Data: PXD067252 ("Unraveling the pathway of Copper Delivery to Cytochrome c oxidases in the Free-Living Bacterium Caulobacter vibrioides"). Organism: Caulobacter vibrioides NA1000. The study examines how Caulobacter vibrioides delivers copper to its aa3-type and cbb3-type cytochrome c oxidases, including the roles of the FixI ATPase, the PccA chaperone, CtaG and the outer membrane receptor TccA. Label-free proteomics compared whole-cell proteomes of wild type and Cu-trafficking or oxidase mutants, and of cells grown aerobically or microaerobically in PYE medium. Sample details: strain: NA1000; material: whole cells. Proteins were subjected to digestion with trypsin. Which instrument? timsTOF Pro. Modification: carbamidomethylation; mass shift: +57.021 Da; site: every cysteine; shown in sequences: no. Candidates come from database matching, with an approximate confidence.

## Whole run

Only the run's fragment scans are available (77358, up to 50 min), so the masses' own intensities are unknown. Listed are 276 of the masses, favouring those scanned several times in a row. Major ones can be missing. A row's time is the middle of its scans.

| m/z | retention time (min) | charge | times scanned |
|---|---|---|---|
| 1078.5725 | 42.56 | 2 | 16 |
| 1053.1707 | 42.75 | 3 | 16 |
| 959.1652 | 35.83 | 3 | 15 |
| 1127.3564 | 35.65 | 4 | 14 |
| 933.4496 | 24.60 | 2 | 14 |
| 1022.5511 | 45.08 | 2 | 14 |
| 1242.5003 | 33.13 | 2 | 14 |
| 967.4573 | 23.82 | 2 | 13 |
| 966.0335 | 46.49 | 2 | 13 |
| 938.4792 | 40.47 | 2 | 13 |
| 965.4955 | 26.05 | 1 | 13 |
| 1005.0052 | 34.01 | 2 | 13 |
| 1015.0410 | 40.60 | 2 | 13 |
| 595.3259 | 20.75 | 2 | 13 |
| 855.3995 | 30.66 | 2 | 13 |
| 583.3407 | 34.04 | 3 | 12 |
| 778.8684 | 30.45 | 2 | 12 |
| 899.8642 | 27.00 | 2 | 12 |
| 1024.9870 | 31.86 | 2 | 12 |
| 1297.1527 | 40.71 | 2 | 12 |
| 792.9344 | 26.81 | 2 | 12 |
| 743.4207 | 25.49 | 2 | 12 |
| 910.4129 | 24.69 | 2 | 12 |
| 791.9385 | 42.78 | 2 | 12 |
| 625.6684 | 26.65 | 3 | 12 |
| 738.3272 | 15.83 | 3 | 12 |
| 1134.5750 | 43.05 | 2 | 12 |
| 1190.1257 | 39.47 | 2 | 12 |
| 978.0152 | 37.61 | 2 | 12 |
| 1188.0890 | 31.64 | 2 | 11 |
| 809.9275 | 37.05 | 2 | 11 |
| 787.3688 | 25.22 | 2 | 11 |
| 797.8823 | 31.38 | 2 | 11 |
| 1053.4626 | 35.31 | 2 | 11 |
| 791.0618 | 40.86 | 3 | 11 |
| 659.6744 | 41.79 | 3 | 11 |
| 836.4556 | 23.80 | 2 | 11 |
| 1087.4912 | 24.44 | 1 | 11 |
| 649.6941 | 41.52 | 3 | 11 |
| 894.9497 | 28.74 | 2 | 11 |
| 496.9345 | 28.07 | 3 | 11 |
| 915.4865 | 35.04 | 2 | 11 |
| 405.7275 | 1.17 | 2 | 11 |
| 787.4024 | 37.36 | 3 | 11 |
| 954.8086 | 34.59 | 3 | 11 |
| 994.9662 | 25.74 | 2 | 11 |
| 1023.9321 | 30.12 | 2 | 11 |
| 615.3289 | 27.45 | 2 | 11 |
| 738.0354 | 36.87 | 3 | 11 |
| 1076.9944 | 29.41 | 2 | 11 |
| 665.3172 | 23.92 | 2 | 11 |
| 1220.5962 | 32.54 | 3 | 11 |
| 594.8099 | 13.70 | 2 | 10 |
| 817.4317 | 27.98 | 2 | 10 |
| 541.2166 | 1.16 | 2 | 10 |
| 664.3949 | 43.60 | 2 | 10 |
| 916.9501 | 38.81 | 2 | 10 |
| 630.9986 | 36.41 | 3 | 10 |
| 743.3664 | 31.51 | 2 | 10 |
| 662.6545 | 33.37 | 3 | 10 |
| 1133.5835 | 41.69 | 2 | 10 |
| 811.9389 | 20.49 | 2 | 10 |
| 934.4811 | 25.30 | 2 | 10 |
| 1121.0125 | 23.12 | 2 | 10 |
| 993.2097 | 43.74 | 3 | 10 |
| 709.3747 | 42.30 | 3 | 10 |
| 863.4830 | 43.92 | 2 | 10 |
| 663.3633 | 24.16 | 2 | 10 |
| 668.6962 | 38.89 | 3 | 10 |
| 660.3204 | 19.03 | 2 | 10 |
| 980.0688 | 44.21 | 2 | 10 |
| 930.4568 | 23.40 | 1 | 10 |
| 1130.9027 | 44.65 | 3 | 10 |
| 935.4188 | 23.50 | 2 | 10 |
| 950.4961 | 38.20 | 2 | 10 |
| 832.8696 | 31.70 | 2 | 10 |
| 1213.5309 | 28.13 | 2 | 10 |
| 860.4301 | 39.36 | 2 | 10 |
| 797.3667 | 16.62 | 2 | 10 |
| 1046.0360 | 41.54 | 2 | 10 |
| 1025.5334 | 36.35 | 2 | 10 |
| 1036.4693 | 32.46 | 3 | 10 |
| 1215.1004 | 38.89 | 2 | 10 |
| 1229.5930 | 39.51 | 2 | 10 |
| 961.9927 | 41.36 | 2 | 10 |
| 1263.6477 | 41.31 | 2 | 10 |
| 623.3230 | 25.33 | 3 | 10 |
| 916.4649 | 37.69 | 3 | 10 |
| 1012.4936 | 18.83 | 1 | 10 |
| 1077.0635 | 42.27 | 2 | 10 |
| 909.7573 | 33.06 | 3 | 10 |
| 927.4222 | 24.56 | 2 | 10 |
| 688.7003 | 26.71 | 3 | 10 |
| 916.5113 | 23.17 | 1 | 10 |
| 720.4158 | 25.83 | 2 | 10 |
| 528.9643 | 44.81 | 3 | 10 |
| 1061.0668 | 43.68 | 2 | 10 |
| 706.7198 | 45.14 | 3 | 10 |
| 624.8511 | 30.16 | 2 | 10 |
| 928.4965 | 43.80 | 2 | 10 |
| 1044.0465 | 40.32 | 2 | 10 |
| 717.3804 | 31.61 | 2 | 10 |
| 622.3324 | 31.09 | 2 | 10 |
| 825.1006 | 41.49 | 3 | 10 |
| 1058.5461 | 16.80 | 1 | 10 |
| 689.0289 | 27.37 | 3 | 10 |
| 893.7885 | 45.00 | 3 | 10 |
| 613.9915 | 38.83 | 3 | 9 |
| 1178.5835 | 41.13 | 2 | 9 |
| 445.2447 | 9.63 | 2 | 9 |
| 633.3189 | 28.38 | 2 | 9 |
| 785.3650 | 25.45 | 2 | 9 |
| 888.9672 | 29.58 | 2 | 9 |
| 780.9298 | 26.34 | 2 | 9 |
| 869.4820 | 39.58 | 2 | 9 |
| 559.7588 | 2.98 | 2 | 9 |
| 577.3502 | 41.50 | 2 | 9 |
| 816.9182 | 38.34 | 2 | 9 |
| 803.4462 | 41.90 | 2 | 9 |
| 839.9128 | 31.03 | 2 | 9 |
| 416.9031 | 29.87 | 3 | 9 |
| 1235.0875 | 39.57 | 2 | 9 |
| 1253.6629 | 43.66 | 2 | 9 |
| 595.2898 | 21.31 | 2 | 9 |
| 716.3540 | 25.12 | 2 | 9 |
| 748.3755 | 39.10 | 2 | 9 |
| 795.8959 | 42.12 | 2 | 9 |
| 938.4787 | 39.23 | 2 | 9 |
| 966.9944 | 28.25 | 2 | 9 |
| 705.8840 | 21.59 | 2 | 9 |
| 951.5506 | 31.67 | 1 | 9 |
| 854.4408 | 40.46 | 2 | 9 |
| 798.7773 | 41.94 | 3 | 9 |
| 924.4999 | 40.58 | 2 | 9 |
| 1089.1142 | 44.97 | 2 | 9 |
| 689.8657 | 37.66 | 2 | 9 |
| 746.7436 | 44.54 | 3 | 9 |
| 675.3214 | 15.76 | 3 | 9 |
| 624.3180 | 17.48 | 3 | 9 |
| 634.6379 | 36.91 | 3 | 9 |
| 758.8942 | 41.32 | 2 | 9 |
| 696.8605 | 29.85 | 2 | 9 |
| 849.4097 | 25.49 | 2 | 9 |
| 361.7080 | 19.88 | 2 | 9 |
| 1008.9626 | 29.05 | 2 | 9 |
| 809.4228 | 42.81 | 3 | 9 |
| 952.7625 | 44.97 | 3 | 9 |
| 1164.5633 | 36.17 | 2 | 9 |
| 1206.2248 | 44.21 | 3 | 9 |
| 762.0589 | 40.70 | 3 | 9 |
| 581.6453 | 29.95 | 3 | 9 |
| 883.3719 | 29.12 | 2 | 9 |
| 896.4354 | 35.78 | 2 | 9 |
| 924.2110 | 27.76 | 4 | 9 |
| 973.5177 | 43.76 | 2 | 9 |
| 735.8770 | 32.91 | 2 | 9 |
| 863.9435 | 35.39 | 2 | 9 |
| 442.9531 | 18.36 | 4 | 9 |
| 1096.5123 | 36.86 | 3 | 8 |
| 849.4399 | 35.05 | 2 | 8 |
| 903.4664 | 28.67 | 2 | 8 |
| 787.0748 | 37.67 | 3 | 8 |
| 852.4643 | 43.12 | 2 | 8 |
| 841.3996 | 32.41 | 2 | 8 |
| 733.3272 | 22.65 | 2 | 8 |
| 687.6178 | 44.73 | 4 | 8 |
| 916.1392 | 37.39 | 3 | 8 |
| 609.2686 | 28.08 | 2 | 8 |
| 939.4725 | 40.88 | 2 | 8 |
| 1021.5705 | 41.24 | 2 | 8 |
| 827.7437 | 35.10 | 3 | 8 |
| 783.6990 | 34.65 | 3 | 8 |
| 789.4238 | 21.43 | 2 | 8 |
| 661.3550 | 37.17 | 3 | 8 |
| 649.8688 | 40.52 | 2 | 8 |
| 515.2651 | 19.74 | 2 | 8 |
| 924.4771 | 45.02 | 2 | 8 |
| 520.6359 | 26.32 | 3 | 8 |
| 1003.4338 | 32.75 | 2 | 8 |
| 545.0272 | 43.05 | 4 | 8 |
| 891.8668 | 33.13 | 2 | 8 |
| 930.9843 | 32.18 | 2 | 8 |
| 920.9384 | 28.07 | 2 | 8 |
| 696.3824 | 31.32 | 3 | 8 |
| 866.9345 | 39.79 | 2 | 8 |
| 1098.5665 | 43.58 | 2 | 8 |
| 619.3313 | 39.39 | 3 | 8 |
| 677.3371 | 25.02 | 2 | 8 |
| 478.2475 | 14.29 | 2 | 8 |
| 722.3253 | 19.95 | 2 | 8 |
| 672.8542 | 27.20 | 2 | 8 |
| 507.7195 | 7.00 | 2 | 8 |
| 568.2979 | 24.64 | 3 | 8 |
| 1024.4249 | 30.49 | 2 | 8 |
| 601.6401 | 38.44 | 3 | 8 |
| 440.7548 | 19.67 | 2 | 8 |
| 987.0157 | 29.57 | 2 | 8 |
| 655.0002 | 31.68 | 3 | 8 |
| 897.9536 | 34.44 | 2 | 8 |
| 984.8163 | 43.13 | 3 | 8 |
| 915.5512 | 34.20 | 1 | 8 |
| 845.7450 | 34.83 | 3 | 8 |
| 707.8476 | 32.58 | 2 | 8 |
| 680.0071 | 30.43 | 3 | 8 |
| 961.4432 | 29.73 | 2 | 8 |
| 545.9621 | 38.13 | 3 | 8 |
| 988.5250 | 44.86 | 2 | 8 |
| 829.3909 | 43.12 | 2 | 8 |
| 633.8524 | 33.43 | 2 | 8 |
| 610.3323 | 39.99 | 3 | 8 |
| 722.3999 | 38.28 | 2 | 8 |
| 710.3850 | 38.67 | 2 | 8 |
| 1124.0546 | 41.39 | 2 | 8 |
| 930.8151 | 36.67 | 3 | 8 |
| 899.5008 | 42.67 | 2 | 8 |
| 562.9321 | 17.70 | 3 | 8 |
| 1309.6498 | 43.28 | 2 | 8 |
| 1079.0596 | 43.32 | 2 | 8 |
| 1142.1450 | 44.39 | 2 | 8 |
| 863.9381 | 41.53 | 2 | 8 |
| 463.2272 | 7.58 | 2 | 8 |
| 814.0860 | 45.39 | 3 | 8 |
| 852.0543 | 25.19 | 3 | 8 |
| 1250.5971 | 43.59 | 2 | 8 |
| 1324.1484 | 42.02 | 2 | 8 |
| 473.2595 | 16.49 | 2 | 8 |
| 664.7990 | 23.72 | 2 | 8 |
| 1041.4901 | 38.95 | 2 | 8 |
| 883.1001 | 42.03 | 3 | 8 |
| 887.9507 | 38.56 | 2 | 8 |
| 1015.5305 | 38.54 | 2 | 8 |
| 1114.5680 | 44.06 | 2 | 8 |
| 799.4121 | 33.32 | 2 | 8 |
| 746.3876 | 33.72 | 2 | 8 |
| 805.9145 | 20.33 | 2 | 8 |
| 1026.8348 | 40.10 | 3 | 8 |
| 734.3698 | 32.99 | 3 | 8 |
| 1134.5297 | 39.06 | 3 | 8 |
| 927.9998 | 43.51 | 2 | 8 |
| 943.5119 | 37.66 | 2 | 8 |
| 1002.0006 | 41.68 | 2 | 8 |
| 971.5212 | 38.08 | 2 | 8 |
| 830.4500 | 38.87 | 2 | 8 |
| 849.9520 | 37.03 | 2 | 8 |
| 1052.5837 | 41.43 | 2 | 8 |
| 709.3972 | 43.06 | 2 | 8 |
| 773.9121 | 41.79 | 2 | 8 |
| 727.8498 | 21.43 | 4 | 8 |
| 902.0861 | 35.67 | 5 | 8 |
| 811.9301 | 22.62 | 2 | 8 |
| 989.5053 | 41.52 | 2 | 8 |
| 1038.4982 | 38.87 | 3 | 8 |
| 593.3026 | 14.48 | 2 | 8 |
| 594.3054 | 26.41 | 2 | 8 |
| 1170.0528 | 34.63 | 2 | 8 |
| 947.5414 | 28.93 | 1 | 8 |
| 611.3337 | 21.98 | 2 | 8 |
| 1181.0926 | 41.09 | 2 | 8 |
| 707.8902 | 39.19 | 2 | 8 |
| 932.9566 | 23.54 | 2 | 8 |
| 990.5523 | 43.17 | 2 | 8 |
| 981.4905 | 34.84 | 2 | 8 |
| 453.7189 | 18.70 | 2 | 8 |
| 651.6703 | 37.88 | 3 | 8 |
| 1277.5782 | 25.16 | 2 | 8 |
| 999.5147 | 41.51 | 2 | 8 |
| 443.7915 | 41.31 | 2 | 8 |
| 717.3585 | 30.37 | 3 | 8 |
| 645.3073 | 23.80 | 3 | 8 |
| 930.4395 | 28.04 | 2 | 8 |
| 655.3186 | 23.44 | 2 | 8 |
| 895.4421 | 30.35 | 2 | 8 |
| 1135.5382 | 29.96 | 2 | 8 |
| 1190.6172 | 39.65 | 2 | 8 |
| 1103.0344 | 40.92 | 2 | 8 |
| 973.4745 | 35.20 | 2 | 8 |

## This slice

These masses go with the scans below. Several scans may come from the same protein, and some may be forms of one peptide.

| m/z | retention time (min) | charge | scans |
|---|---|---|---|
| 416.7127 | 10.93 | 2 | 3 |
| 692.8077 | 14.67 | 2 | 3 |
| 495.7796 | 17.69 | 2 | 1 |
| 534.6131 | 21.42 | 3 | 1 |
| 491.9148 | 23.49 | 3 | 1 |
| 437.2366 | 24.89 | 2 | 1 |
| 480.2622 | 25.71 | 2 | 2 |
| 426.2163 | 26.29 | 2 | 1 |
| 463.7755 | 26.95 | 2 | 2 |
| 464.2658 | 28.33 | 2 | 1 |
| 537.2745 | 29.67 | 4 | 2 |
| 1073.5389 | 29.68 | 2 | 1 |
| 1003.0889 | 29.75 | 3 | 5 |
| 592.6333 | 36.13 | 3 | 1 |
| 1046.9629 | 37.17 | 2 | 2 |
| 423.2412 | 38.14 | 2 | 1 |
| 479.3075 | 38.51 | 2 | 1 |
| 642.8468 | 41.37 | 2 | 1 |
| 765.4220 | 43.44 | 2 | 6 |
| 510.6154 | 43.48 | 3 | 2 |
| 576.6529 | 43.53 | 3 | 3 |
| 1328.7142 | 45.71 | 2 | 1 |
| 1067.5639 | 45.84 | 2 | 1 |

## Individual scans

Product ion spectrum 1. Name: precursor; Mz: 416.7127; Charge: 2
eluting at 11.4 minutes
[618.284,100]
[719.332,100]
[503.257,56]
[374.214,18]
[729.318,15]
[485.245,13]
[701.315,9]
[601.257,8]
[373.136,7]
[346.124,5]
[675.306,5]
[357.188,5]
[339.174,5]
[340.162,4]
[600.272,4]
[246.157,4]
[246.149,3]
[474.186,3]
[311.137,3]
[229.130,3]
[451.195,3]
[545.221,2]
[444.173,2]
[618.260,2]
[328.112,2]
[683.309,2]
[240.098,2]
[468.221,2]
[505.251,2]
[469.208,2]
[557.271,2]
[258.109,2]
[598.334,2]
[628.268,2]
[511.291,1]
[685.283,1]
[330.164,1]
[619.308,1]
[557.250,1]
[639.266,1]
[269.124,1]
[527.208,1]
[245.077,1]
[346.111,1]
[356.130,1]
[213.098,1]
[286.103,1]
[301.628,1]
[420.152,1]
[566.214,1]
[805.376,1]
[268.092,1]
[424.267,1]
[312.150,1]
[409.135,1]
Peptide: LTDEQAR
Probability: 99%
Protein: DNA gyrase subunit A (gyrA, A0A0H3C8L4)
Marked peaks: 229.13 (y2-NH3) | 240.10 (int. EQ-H2O) | 245.08 (int. DE) | 246.16 (y2) | 258.11 (int. EQ) | 328.11 (int. TDE-H2O) | 330.16 (b3) | 346.12 (int. TDE) | 357.19 (y3-NH3) | 373.14 (int. DEQ) | 374.21 (y3) | 444.17 (int. DEQA) | 474.19 (int. TDEQ) | 485.25 (y4-H2O) | 503.26 (y4) | 600.27 (y5-H2O) | 601.26 (y5-NH3) | 618.28 (y5) | 701.32 (y6-H2O) | 719.33 (y6)

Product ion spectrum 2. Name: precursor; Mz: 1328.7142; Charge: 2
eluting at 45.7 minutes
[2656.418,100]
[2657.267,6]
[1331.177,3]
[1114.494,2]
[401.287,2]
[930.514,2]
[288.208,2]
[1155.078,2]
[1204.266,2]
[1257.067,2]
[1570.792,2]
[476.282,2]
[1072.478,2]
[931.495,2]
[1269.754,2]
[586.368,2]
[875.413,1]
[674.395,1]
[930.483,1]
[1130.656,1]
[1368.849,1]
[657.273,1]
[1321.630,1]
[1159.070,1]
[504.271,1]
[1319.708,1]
Peptide: LVGSFPIDESDQILLVTDQGQLIR
Probability: 60%
Protein: DNA gyrase subunit A (gyrA, A0A0H3C8L4), if the peptide is right
Marked peaks: 288.21 (y2) | 401.29 (y3) | 586.37 (y5) | 930.51 (y8) | 1319.71 (prec-H2O^2) | 2656.42 (prec)

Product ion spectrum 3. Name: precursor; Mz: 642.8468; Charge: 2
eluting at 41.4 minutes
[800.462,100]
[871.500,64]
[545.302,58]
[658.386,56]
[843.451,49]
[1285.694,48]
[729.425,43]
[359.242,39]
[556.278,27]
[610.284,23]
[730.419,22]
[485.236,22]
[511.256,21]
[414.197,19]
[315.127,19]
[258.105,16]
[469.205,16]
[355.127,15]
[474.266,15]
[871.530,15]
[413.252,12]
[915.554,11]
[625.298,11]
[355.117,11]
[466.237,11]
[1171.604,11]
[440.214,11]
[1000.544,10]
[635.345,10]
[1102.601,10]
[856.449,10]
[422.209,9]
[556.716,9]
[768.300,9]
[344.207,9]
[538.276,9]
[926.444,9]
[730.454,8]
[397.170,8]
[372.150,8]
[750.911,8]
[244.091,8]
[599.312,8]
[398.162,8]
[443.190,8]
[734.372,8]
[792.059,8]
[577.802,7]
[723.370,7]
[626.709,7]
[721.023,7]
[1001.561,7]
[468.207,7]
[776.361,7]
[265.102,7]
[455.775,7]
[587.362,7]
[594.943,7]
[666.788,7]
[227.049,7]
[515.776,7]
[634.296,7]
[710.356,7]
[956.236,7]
Peptide: IGNEAAALADAIR
Probability: 99%
Protein: DNA gyrase subunit A (gyrA, A0A0H3C8L4)
Marked peaks: 244.09 (int. NE) | 315.13 (int. NEA) | 359.24 (y3) | 372.15 (int. GNEA) | 397.17 (b4-NH3) | 414.20 (b4) | 468.21 (b5-NH3) | 474.27 (y4) | 485.24 (b5) | 545.30 (y5) | 556.28 (b6) | 577.80 (y12-NH3^2) | 610.28 (b7-NH3) | 658.39 (y6) | 723.37 (b8-NH3) | 729.43 (y7) | 800.46 (y8) | 871.50 (y9) | 926.44 (b10) | 1000.54 (y10) | 1171.60 (y12)

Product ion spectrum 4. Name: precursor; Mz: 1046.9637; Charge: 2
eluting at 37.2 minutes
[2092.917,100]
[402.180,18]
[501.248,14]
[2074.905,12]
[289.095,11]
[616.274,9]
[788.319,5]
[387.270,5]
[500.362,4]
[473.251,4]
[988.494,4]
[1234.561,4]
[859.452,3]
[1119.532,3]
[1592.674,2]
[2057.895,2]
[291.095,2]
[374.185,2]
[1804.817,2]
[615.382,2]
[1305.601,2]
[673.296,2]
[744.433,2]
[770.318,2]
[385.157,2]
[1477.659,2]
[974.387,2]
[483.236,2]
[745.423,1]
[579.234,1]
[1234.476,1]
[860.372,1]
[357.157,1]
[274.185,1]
Peptide: CQIVDGDADMEDEDLIVR
Probability: 99%
Protein: DNA gyrase subunit A (gyrA, A0A0H3C8L4)
Marked peaks: 274.19 (y2) | 289.10 (b2) | 374.19 (a3) | 385.16 (b3-NH3) | 387.27 (y3) | 402.18 (b3) | 473.25 (a4) | 483.24 (b4-H2O) | 500.36 (y4) | 501.25 (b4) | 615.38 (y5) | 616.27 (b5) | 673.30 (b6) | 744.43 (y6) | 770.32 (b7-H2O) | 788.32 (b7) | 859.45 (y7) | 974.39 (b9) | 988.49 (y8) | 1119.53 (y9) | 1234.48 (b11) | 1234.56 (y10) | 1305.60 (y11) | 1477.66 (y13) | 1592.67 (y14) | 1804.82 (y16) | 2092.92 (prec)

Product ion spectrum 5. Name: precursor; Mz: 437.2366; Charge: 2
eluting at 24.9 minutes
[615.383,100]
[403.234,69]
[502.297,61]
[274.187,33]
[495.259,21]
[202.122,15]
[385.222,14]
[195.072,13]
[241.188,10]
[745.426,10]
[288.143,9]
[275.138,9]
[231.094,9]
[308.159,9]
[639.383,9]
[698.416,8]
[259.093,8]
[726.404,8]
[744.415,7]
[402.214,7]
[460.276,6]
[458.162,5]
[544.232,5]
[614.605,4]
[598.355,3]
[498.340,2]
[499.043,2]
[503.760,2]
Peptide: EELVEVR
Probability: 99%
Protein: DNA gyrase subunit A (gyrA, A0A0H3C8L4)
Marked peaks: 231.09 (a2) | 259.09 (b2) | 274.19 (y2) | 385.22 (y3-H2O) | 403.23 (y3) | 502.30 (y4) | 598.36 (y5-NH3) | 615.38 (y5) | 726.40 (y6-H2O) | 744.42 (y6)

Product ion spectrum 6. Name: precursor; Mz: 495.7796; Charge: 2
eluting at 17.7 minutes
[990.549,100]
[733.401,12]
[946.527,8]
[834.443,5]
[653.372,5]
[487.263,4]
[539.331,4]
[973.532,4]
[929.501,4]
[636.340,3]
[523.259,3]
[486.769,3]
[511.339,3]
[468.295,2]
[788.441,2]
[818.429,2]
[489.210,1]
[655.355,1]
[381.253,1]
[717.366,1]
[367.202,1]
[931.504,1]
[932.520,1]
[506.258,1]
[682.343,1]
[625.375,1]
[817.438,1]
Peptide: RTPLANYR
Probability: 99%
Protein: DNA gyrase subunit A (gyrA, A0A0H3C8L4)
Marked peaks: 367.20 (y6^2) | 468.30 (b4) | 486.77 (prec-H2O^2) | 487.26 (prec-NH3^2) | 523.26 (y4) | 539.33 (b5) | 625.38 (a6) | 636.34 (y5) | 653.37 (b6) | 733.40 (y6) | 834.44 (y7) | 990.55 (prec)

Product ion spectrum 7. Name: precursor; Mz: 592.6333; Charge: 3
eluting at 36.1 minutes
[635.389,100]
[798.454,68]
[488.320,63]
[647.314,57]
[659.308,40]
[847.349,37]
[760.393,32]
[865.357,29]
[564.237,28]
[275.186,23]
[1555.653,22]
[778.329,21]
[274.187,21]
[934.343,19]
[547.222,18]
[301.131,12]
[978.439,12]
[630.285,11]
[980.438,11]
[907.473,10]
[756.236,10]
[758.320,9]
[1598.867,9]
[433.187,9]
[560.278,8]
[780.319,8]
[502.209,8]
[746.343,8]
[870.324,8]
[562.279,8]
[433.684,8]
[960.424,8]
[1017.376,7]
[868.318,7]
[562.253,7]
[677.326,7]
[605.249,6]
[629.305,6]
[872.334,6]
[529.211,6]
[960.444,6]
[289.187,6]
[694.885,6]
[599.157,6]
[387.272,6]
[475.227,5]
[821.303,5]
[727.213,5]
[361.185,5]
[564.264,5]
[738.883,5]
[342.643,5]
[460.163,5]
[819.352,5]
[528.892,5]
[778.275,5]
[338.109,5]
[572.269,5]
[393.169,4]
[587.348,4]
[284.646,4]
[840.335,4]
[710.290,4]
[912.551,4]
Peptide: YHPHGDASIYFTLVR
Probability: 99%
Protein: DNA gyrase subunit A (gyrA, A0A0H3C8L4)
Marked peaks: 274.19 (y2) | 301.13 (b2) | 387.27 (y3) | 433.19 (b8^2) | 488.32 (y4) | 562.25 (b10-H2O^2) | 635.39 (y5) | 778.33 (b7) | 798.45 (y6) | 847.35 (b8-H2O) | 865.36 (b8) | 960.42 (b9-H2O) | 978.44 (b9)

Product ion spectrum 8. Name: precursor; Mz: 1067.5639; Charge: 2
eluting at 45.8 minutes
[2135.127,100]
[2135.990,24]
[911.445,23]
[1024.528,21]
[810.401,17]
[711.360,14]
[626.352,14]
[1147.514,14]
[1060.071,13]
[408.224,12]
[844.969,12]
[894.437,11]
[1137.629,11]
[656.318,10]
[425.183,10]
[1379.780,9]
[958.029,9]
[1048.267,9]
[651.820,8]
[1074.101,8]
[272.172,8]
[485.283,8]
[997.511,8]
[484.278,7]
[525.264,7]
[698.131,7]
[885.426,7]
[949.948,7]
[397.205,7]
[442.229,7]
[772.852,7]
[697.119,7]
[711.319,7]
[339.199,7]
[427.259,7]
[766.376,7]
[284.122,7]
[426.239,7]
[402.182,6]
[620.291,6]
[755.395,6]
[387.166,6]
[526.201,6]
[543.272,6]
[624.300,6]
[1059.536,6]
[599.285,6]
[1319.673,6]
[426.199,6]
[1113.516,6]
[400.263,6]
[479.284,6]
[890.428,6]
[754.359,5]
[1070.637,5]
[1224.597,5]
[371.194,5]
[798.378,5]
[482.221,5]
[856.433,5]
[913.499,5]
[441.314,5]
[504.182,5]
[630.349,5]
Peptide: IAELGAAEEILLTVSSEGFGK
Probability: 99%
Protein: DNA gyrase subunit A (gyrA, A0A0H3C8L4)
Marked peaks: 371.19 (int. AELG) | 408.22 (y4) | 427.26 (b4) | 484.28 (b5) | 624.30 (y6) | 626.35 (b7) | 711.32 (y7) | 755.40 (b8) | 810.40 (y8) | 894.44 (y9-NH3) | 911.45 (y9) | 997.51 (b10) | 1024.53 (y10) | 1137.63 (y11)

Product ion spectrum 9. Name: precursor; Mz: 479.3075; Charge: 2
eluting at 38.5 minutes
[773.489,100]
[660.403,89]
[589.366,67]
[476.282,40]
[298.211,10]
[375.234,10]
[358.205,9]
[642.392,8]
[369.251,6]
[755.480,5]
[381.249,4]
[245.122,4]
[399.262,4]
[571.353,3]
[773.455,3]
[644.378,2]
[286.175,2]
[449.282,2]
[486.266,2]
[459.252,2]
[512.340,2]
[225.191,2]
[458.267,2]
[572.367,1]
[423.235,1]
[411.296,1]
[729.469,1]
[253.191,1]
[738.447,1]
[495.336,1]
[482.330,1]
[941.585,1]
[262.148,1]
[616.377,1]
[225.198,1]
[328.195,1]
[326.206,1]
Peptide: AILALTLSR
Probability: 99%
Protein: DNA gyrase subunit A (gyrA, A0A0H3C8L4)
Marked peaks: 245.12 (y2-NH3) | 262.15 (y2) | 286.18 (int. ALT) | 298.21 (b3) | 358.21 (y3-NH3) | 369.25 (b4) | 375.23 (y3) | 399.26 (int. LALT) | 411.30 (int. ILAL) | 458.27 (y4-H2O) | 459.25 (y4-NH3) | 476.28 (y4) | 482.33 (b5) | 571.35 (y5-H2O) | 589.37 (y5) | 642.39 (y6-H2O) | 660.40 (y6) | 755.48 (y7-H2O) | 773.49 (y7)

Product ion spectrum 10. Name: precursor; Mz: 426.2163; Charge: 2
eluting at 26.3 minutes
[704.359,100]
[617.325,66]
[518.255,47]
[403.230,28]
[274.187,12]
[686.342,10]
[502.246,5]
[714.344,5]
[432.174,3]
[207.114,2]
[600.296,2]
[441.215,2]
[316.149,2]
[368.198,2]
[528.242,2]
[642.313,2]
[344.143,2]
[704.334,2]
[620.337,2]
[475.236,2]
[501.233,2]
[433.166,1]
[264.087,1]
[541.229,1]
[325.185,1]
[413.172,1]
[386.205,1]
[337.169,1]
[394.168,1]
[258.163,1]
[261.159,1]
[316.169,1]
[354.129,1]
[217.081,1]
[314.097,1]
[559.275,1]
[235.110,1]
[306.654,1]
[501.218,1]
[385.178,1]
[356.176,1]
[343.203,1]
Peptide: FSVDEVR
Probability: 99%
Protein: DNA gyrase subunit A (gyrA, A0A0H3C8L4)
Marked peaks: 207.11 (a2) | 235.11 (b2) | 274.19 (y2) | 316.17 (b3-H2O) | 344.14 (int. VDE) | 386.21 (y3-NH3) | 403.23 (y3) | 501.23 (y4-NH3) | 518.26 (y4) | 600.30 (y5-NH3) | 617.33 (y5) | 686.34 (y6-H2O) | 704.36 (y6)

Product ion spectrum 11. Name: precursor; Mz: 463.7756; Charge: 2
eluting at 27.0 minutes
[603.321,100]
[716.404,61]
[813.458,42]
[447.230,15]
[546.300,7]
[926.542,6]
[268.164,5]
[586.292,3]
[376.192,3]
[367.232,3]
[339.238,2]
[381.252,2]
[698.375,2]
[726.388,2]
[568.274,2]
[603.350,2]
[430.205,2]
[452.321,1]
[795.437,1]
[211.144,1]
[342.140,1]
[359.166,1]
Peptide: LPLGVANSR
Probability: 99%
Protein: DNA gyrase subunit A (gyrA, A0A0H3C8L4)
Marked peaks: 211.14 (b2) | 268.16 (int. PLG) | 359.17 (y3-NH3) | 367.23 (int. PLGV) | 376.19 (y3) | 381.25 (b4) | 430.21 (y4-NH3) | 447.23 (y4) | 546.30 (y5) | 586.29 (y6-NH3) | 603.32 (y6) | 716.40 (y7) | 813.46 (y8) | 926.54 (prec)

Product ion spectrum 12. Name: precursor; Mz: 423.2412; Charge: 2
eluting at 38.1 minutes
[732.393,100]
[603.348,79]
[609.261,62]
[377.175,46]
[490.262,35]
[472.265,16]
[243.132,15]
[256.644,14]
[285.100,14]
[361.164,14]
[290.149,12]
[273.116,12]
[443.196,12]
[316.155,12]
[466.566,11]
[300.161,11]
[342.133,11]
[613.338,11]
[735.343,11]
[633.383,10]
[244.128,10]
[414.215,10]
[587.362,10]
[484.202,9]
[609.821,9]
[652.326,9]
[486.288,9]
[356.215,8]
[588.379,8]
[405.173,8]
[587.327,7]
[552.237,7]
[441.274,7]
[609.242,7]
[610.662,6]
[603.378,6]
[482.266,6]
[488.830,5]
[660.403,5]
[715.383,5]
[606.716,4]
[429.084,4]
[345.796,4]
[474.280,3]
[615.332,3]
Peptide: LELLSDR
Probability: 98%
Protein: DNA gyrase subunit A (gyrA, A0A0H3C8L4)
Marked peaks: 243.13 (b2) | 273.12 (y2-NH3) | 290.15 (y2) | 356.22 (b3) | 377.18 (y3) | 490.26 (y4) | 603.35 (y5) | 732.39 (y6)

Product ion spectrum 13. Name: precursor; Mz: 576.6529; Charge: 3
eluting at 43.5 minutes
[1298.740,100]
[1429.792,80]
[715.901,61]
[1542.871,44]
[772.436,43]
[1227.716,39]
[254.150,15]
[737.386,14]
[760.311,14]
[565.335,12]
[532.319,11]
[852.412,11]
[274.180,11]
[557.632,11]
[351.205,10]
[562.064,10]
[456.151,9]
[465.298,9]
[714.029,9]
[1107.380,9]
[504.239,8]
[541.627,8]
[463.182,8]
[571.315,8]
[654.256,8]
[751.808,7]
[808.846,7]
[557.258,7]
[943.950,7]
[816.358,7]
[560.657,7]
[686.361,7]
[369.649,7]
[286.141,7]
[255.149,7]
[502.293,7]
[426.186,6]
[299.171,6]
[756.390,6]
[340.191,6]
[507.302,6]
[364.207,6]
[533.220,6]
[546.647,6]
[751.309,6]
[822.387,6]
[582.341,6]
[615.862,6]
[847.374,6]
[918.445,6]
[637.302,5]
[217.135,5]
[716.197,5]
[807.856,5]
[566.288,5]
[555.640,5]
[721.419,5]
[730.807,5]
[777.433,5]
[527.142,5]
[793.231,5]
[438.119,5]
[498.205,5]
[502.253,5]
Peptide: ANIMAVVREELVEVR
Probability: 90%
Protein: DNA gyrase subunit A (gyrA, A0A0H3C8L4)
Marked peaks: 299.17 (b3) | 364.21 (y6-NH3^2) | 502.29 (y4) | 777.43 (b14^2) | 1227.72 (y10) | 1298.74 (y11) | 1429.79 (y12) | 1542.87 (y13)

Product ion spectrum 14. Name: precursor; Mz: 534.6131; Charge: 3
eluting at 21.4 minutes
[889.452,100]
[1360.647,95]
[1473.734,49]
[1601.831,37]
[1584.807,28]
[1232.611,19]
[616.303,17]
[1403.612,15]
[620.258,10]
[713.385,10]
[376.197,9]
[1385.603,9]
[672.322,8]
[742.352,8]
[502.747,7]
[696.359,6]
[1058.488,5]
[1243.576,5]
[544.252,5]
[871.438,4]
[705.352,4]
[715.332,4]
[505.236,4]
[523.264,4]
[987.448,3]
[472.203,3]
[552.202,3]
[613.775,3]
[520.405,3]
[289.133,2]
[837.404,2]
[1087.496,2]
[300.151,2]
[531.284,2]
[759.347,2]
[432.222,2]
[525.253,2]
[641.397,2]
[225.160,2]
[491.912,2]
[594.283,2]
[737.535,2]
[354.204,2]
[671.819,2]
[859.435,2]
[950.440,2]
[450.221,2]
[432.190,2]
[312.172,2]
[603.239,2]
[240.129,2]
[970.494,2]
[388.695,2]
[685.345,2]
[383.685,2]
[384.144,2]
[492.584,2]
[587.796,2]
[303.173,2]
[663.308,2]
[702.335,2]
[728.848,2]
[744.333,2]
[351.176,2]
Peptide: KIEGVADIRDESNR
Probability: 99%
Protein: DNA gyrase subunit A (gyrA, A0A0H3C8L4)
Marked peaks: 225.16 (b2-NH3) | 354.20 (b3-NH3) | 376.20 (y3) | 491.91 (y13^3) | 502.75 (y8^2) | 505.24 (y4) | 587.80 (y10^2) | 603.24 (y5-NH3) | 616.30 (y11^2) | 620.26 (y5) | 671.82 (y12-H2O^2) | 672.32 (y12-NH3^2) | 696.36 (b7-NH3) | 705.35 (b13-H2O^2) | 713.39 (b7) | 728.85 (y13-NH3^2) | 759.35 (y6-NH3) | 871.44 (y7-H2O) | 889.45 (y7) | 987.45 (y8-NH3) | 1058.49 (y9-NH3) | 1360.65 (y12) | 1473.73 (y13) | 1601.83 (prec)
Probably co-isolated: VVCGVHNMSSVEAGR/3 at m/z 534.59, with 432.22 (y4) | 950.44 (y9) | 1087.50 (y10) | 1403.61 (y13)

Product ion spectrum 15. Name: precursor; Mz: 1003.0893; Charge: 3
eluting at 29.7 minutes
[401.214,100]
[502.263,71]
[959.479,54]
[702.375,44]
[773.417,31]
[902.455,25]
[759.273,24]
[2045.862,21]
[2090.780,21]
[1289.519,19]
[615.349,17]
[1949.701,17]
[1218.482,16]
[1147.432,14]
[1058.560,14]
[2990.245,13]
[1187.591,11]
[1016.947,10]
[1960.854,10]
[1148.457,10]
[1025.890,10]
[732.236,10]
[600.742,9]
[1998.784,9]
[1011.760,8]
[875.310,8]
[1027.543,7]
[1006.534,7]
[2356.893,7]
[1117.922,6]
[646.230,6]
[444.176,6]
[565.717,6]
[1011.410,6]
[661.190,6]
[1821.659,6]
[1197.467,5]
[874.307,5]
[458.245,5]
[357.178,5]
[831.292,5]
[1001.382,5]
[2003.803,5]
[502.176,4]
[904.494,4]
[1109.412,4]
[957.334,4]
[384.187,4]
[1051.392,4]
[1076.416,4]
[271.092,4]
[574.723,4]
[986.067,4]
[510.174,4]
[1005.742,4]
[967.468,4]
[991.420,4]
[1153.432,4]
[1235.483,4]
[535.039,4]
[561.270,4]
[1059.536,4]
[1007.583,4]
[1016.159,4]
Peptide: AADGEEGEDTATAADDGDEEVGEASLTPER
Probability: 99%
Protein: DNA gyrase subunit A (gyrA, A0A0H3C8L4)
Marked peaks: 357.18 (int. VGEA) | 384.19 (y3-NH3) | 401.21 (y3) | 444.18 (b5) | 502.26 (y4) | 615.35 (y5) | 702.38 (y6) | 759.27 (b8) | 773.42 (y7) | 874.31 (b9) | 902.46 (y8) | 957.33 (b10-H2O) | 959.48 (y9) | 1016.95 (y20^2) | 1058.56 (y10) | 1147.43 (b12) | 1187.59 (y11) | 1218.48 (b13) | 1289.52 (b14) | 1949.70 (b20)

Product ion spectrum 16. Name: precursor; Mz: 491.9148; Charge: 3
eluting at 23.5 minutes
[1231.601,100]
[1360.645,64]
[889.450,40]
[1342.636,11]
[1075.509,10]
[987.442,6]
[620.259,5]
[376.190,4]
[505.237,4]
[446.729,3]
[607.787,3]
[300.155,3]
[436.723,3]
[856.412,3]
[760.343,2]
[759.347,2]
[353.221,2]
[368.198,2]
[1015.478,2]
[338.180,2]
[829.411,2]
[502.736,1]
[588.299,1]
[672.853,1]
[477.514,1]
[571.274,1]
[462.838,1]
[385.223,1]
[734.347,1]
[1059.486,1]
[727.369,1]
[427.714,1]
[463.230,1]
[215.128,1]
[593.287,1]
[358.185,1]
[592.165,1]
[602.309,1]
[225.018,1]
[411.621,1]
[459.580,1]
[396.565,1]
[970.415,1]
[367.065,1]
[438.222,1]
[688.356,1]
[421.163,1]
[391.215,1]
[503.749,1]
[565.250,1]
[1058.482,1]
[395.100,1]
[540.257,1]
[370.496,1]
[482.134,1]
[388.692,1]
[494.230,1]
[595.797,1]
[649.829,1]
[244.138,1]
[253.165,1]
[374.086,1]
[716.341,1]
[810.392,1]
Against scan 14, the neutral mass is about 128.09 Da lighter. Recurring here: that scan's y3, y4, y5, y7, y8^2 and y12.
Peptide: IEGVADIRDESNR
Probability: 99%
Protein: DNA gyrase subunit A (gyrA, A0A0H3C8L4)
Marked peaks: 300.16 (b3) | 358.19 (y3-H2O) | 376.19 (y3) | 388.69 (y6^2) | 436.72 (y7-NH3^2) | 494.23 (y8-NH3^2) | 502.74 (y8^2) | 505.24 (y4) | 593.29 (b11^2) | 607.79 (y11-NH3^2) | 620.26 (y5) | 759.35 (y6-NH3) | 889.45 (y7) | 987.44 (y8-NH3) | 1058.48 (y9-NH3) | 1059.49 (y9-NH3 M+1) | 1075.51 (y9) | 1231.60 (y11) | 1342.64 (y12-H2O) | 1360.65 (y12)

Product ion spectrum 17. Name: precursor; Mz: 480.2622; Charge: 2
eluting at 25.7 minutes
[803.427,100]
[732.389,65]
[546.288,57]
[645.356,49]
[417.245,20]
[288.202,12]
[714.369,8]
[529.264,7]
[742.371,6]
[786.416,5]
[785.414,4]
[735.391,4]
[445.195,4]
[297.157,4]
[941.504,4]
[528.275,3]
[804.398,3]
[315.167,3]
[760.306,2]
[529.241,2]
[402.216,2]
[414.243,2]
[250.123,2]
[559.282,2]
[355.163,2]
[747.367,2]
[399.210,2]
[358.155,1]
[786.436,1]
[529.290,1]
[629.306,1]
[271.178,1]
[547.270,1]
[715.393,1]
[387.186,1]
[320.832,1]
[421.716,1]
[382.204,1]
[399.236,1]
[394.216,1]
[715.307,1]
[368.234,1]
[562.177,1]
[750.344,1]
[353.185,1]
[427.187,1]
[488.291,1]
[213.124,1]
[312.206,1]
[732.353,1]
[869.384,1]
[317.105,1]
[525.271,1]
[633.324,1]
Peptide: GVASVEELR
Probability: 99%
Protein: DNA gyrase subunit A (gyrA, A0A0H3C8L4)
Marked peaks: 271.18 (y2-NH3) | 288.20 (y2) | 297.16 (b4-H2O) | 315.17 (b4) | 387.19 (int. ASVE) | 399.24 (y3-H2O) | 402.22 (y7^2) | 417.25 (y3) | 445.20 (int. SVEE) | 525.27 (b6-H2O) | 528.28 (y4-H2O) | 529.26 (y4-NH3) | 546.29 (y4) | 645.36 (y5) | 732.39 (y6) | 803.43 (y7)

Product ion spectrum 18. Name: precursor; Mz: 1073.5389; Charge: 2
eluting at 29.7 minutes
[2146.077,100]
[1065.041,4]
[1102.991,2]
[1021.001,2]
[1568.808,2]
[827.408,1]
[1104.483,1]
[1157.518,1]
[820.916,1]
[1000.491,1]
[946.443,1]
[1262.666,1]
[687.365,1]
Peptide: VLFSMHEQGQTPERPYVK
Probability: 60%
Protein: DNA gyrase subunit A (gyrA, A0A0H3C8L4), if the peptide is right
Marked peaks: 1000.49 (b17^2) | 1065.04 (prec-NH3^2) | 1157.52 (b10) | 1568.81 (y13) | 2146.08 (prec)

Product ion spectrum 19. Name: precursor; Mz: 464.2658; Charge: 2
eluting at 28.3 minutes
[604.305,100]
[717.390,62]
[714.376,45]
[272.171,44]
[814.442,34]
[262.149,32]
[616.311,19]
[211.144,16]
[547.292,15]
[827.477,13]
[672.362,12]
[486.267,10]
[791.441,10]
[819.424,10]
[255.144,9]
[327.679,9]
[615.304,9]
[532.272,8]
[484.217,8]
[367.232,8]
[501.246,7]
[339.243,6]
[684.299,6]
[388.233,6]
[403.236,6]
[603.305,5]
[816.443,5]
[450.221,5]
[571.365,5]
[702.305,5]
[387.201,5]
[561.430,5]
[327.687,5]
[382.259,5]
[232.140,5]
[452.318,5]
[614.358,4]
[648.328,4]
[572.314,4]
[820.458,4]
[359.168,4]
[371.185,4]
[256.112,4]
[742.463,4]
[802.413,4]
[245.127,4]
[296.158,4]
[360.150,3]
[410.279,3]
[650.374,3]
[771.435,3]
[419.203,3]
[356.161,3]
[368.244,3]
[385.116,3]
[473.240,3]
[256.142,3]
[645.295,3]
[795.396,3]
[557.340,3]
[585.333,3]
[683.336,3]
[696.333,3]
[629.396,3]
Compared with scan 11, the neutral mass is about 0.98 Da heavier. Recurring here: scan 11's b2. Moved by the same mass: that scan's y6 to 604.31, y7 to 717.39, y8 to 814.44.
Peptide: LPLGVAN[Deamidated]SR
Probability: 98%
Protein: DNA gyrase subunit A (gyrA, A0A0H3C8L4)
Marked peaks: 211.14 (b2) | 245.13 (y2-NH3) | 262.15 (y2) | 359.17 (y3-H2O) | 360.15 (y3-NH3) | 367.23 (int. PLGV) | 604.31 (y6) | 717.39 (y7) | 814.44 (y8)

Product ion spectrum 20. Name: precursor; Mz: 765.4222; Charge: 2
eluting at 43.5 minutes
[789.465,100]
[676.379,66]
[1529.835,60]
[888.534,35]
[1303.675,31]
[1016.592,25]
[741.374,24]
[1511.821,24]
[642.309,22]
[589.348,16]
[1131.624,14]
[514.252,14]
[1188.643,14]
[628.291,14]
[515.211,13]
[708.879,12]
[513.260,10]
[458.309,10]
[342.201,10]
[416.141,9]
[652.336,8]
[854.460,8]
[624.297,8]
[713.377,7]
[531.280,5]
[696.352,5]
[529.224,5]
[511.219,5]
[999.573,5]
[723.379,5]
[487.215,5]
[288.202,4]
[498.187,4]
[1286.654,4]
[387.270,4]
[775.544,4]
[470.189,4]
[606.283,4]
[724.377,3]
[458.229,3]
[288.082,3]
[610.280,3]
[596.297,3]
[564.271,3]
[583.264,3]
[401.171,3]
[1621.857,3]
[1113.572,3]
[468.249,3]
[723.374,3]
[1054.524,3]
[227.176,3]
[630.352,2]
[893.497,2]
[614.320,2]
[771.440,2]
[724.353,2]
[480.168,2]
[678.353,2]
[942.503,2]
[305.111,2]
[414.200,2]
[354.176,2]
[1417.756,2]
Peptide: LLDGDQVISMAVLR
Probability: 99%
Protein: DNA gyrase subunit A (gyrA, A0A0H3C8L4)
Marked peaks: 227.18 (b2) | 288.08 (int. DGD) | 288.20 (y2) | 342.20 (b3) | 387.27 (y3) | 416.14 (int. DGDQ) | 458.31 (y4) | 514.25 (b5) | 589.35 (y5) | 624.30 (b6-H2O) | 642.31 (b6) | 652.34 (y12^2) | 676.38 (y6) | 708.88 (y13^2) | 713.38 (a7) | 723.37 (b7-H2O) | 724.35 (b7-NH3) | 741.37 (b7) | 789.47 (y7) | 854.46 (b8) | 888.53 (y8) | 999.57 (y9-NH3) | 1016.59 (y9) | 1054.52 (b10-H2O) | 1131.62 (y10) | 1188.64 (y11) | 1286.65 (y12-NH3) | 1303.68 (y12) | 1529.84 (prec)

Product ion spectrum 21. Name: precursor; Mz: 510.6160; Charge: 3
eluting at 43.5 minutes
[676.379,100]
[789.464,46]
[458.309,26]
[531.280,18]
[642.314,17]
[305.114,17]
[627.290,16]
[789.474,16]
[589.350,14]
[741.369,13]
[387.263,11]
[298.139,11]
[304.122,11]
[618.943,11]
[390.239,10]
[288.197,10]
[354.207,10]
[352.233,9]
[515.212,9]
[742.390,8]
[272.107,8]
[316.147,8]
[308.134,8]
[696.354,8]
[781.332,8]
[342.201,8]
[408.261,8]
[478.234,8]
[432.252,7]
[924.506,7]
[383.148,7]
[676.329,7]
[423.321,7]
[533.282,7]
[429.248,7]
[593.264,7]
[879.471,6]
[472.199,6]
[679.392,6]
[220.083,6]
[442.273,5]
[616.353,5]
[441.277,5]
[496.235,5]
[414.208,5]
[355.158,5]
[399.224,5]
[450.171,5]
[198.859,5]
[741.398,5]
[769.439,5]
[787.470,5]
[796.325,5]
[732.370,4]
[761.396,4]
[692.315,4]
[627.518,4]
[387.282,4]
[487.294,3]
Same neutral mass as scan 20, at another charge and at about the same time. Shared peaks include that scan's b3, b6, b7, y4, y5, y6 and y7.
Peptide: LLDGDQVISMAVLR
Probability: 99%
Protein: DNA gyrase subunit A (gyrA, A0A0H3C8L4)
Marked peaks: 342.20 (b3) | 399.22 (b4) | 441.28 (y4-NH3) | 458.31 (y4) | 496.24 (b5-H2O) | 589.35 (y5) | 642.31 (b6) | 676.38 (y6) | 741.37 (b7) | 789.46 (y7)

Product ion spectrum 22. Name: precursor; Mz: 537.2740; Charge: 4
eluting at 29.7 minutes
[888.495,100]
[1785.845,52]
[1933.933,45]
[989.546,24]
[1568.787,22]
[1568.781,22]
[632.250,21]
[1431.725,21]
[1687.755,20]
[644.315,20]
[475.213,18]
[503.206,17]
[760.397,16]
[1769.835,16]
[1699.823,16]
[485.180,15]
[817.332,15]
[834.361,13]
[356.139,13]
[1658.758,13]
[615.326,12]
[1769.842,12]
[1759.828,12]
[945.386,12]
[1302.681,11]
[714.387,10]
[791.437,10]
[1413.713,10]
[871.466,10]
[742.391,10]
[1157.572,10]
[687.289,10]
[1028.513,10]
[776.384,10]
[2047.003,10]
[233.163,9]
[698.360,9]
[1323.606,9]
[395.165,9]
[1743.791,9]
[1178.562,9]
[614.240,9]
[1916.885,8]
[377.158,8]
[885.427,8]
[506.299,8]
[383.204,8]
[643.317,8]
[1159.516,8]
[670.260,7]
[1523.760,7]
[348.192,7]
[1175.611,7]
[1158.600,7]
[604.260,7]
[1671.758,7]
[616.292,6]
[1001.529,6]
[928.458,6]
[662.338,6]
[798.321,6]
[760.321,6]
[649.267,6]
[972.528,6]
Peptide: VLFSMHEQGQTPERPYVK
Probability: 99%
Protein: DNA gyrase subunit A (gyrA, A0A0H3C8L4)
Marked peaks: 348.19 (int. LFS) | 356.14 (int. SMH) | 377.16 (int. HEQ-H2O) | 383.20 (int. PER) | 395.17 (int. HEQ) | 485.18 (int. SMHE) | 503.21 (int. FSMH) | 506.30 (y4) | 643.32 (int. PERPY) | 742.39 (int. PERPYV) | 776.38 (y13-NH3^2) | 791.44 (y6) | 871.47 (y7-NH3) | 885.43 (y15-NH3^2) | 888.50 (y7) | 972.53 (y8-NH3) | 989.55 (y8) | 1302.68 (y11) | 1413.71 (y12-H2O) | 1431.73 (y12) | 1568.78 (y13) | 1699.82 (y14) | 1769.84 (y15-NH3) | 1916.89 (y16-NH3) | 1933.93 (y16) | 2047.00 (y17)

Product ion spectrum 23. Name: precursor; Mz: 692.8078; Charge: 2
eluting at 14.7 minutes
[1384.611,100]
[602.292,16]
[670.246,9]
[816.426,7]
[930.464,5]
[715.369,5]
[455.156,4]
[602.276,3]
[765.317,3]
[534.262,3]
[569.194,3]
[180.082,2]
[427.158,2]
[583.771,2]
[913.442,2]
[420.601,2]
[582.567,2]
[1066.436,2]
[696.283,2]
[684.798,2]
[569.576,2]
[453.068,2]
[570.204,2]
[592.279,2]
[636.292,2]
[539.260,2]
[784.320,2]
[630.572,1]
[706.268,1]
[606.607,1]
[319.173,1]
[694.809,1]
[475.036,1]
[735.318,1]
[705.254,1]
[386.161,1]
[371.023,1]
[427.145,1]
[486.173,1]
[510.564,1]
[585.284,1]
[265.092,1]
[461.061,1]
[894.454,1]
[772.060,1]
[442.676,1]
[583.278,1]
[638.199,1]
Peptide: SDDHNTIPADGSR
Probability: 99%
Protein: DNA gyrase subunit A (gyrA, A0A0H3C8L4)
Marked peaks: 319.17 (y3) | 427.16 (a4) | 455.16 (b4) | 534.26 (y10^2) | 569.19 (b5) | 602.29 (y6) | 670.25 (b6) | 715.37 (y7) | 765.32 (b7-H2O) | 816.43 (y8) | 913.44 (y9-NH3) | 930.46 (y9) | 1066.44 (b10) | 1384.61 (prec)

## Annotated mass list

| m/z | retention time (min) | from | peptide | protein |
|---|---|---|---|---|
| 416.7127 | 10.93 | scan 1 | LTDEQAR | gyrA |
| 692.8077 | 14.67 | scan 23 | SDDHNTIPADGSR | gyrA |
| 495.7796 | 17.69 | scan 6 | RTPLANYR | gyrA |
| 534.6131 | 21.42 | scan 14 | KIEGVADIRDESNR | gyrA |
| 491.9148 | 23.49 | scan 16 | IEGVADIRDESNR | gyrA |
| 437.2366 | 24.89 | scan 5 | EELVEVR | gyrA |
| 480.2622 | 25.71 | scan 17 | GVASVEELR | gyrA |
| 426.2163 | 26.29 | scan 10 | FSVDEVR | gyrA |
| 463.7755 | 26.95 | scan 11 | LPLGVANSR | gyrA |
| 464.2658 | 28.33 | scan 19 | LPLGVAN[Deamidated]SR | gyrA |
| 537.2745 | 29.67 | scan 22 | VLFSMHEQGQTPERPYVK | gyrA |
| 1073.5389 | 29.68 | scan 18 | VLFSMHEQGQTPERPYVK (uncertain) | gyrA, if the peptide is right |
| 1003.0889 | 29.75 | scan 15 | AADGEEGEDTATAADDGDEEVGEASLTPER | gyrA |
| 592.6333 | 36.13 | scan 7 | YHPHGDASIYFTLVR | gyrA |
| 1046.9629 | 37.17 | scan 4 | CQIVDGDADMEDEDLIVR | gyrA |
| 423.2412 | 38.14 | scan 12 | LELLSDR | gyrA |
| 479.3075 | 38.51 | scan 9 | AILALTLSR | gyrA |
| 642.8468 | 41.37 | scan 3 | IGNEAAALADAIR | gyrA |
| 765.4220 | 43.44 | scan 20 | LLDGDQVISMAVLR | gyrA |
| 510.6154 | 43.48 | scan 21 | LLDGDQVISMAVLR | gyrA |
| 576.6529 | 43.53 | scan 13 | ANIMAVVREELVEVR | gyrA |
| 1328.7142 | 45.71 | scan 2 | LVGSFPIDESDQILLVTDQGQLIR (uncertain) | gyrA, if the peptide is right |
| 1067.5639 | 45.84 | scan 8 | IAELGAAEEILLTVSSEGFGK | gyrA |

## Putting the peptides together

- Scans 1, 3, 4, 5, 6, 7, 8, 9, 10, 11, 12, 13, 14, 15, 16, 17, 19, 20, 21, 22 and 23: 19 peptides of DNA gyrase subunit A (gyrA, A0A0H3C8L4). These scans cover residues 2-14, 57-74, 86-100, 253-261, 293-306, 450-465, 474-486, 489-510, 519-536, 551-558, 607-615, 709-715, 730-743 and 765-815 of its 919 residues. Scans 2 and 18 may belong here too.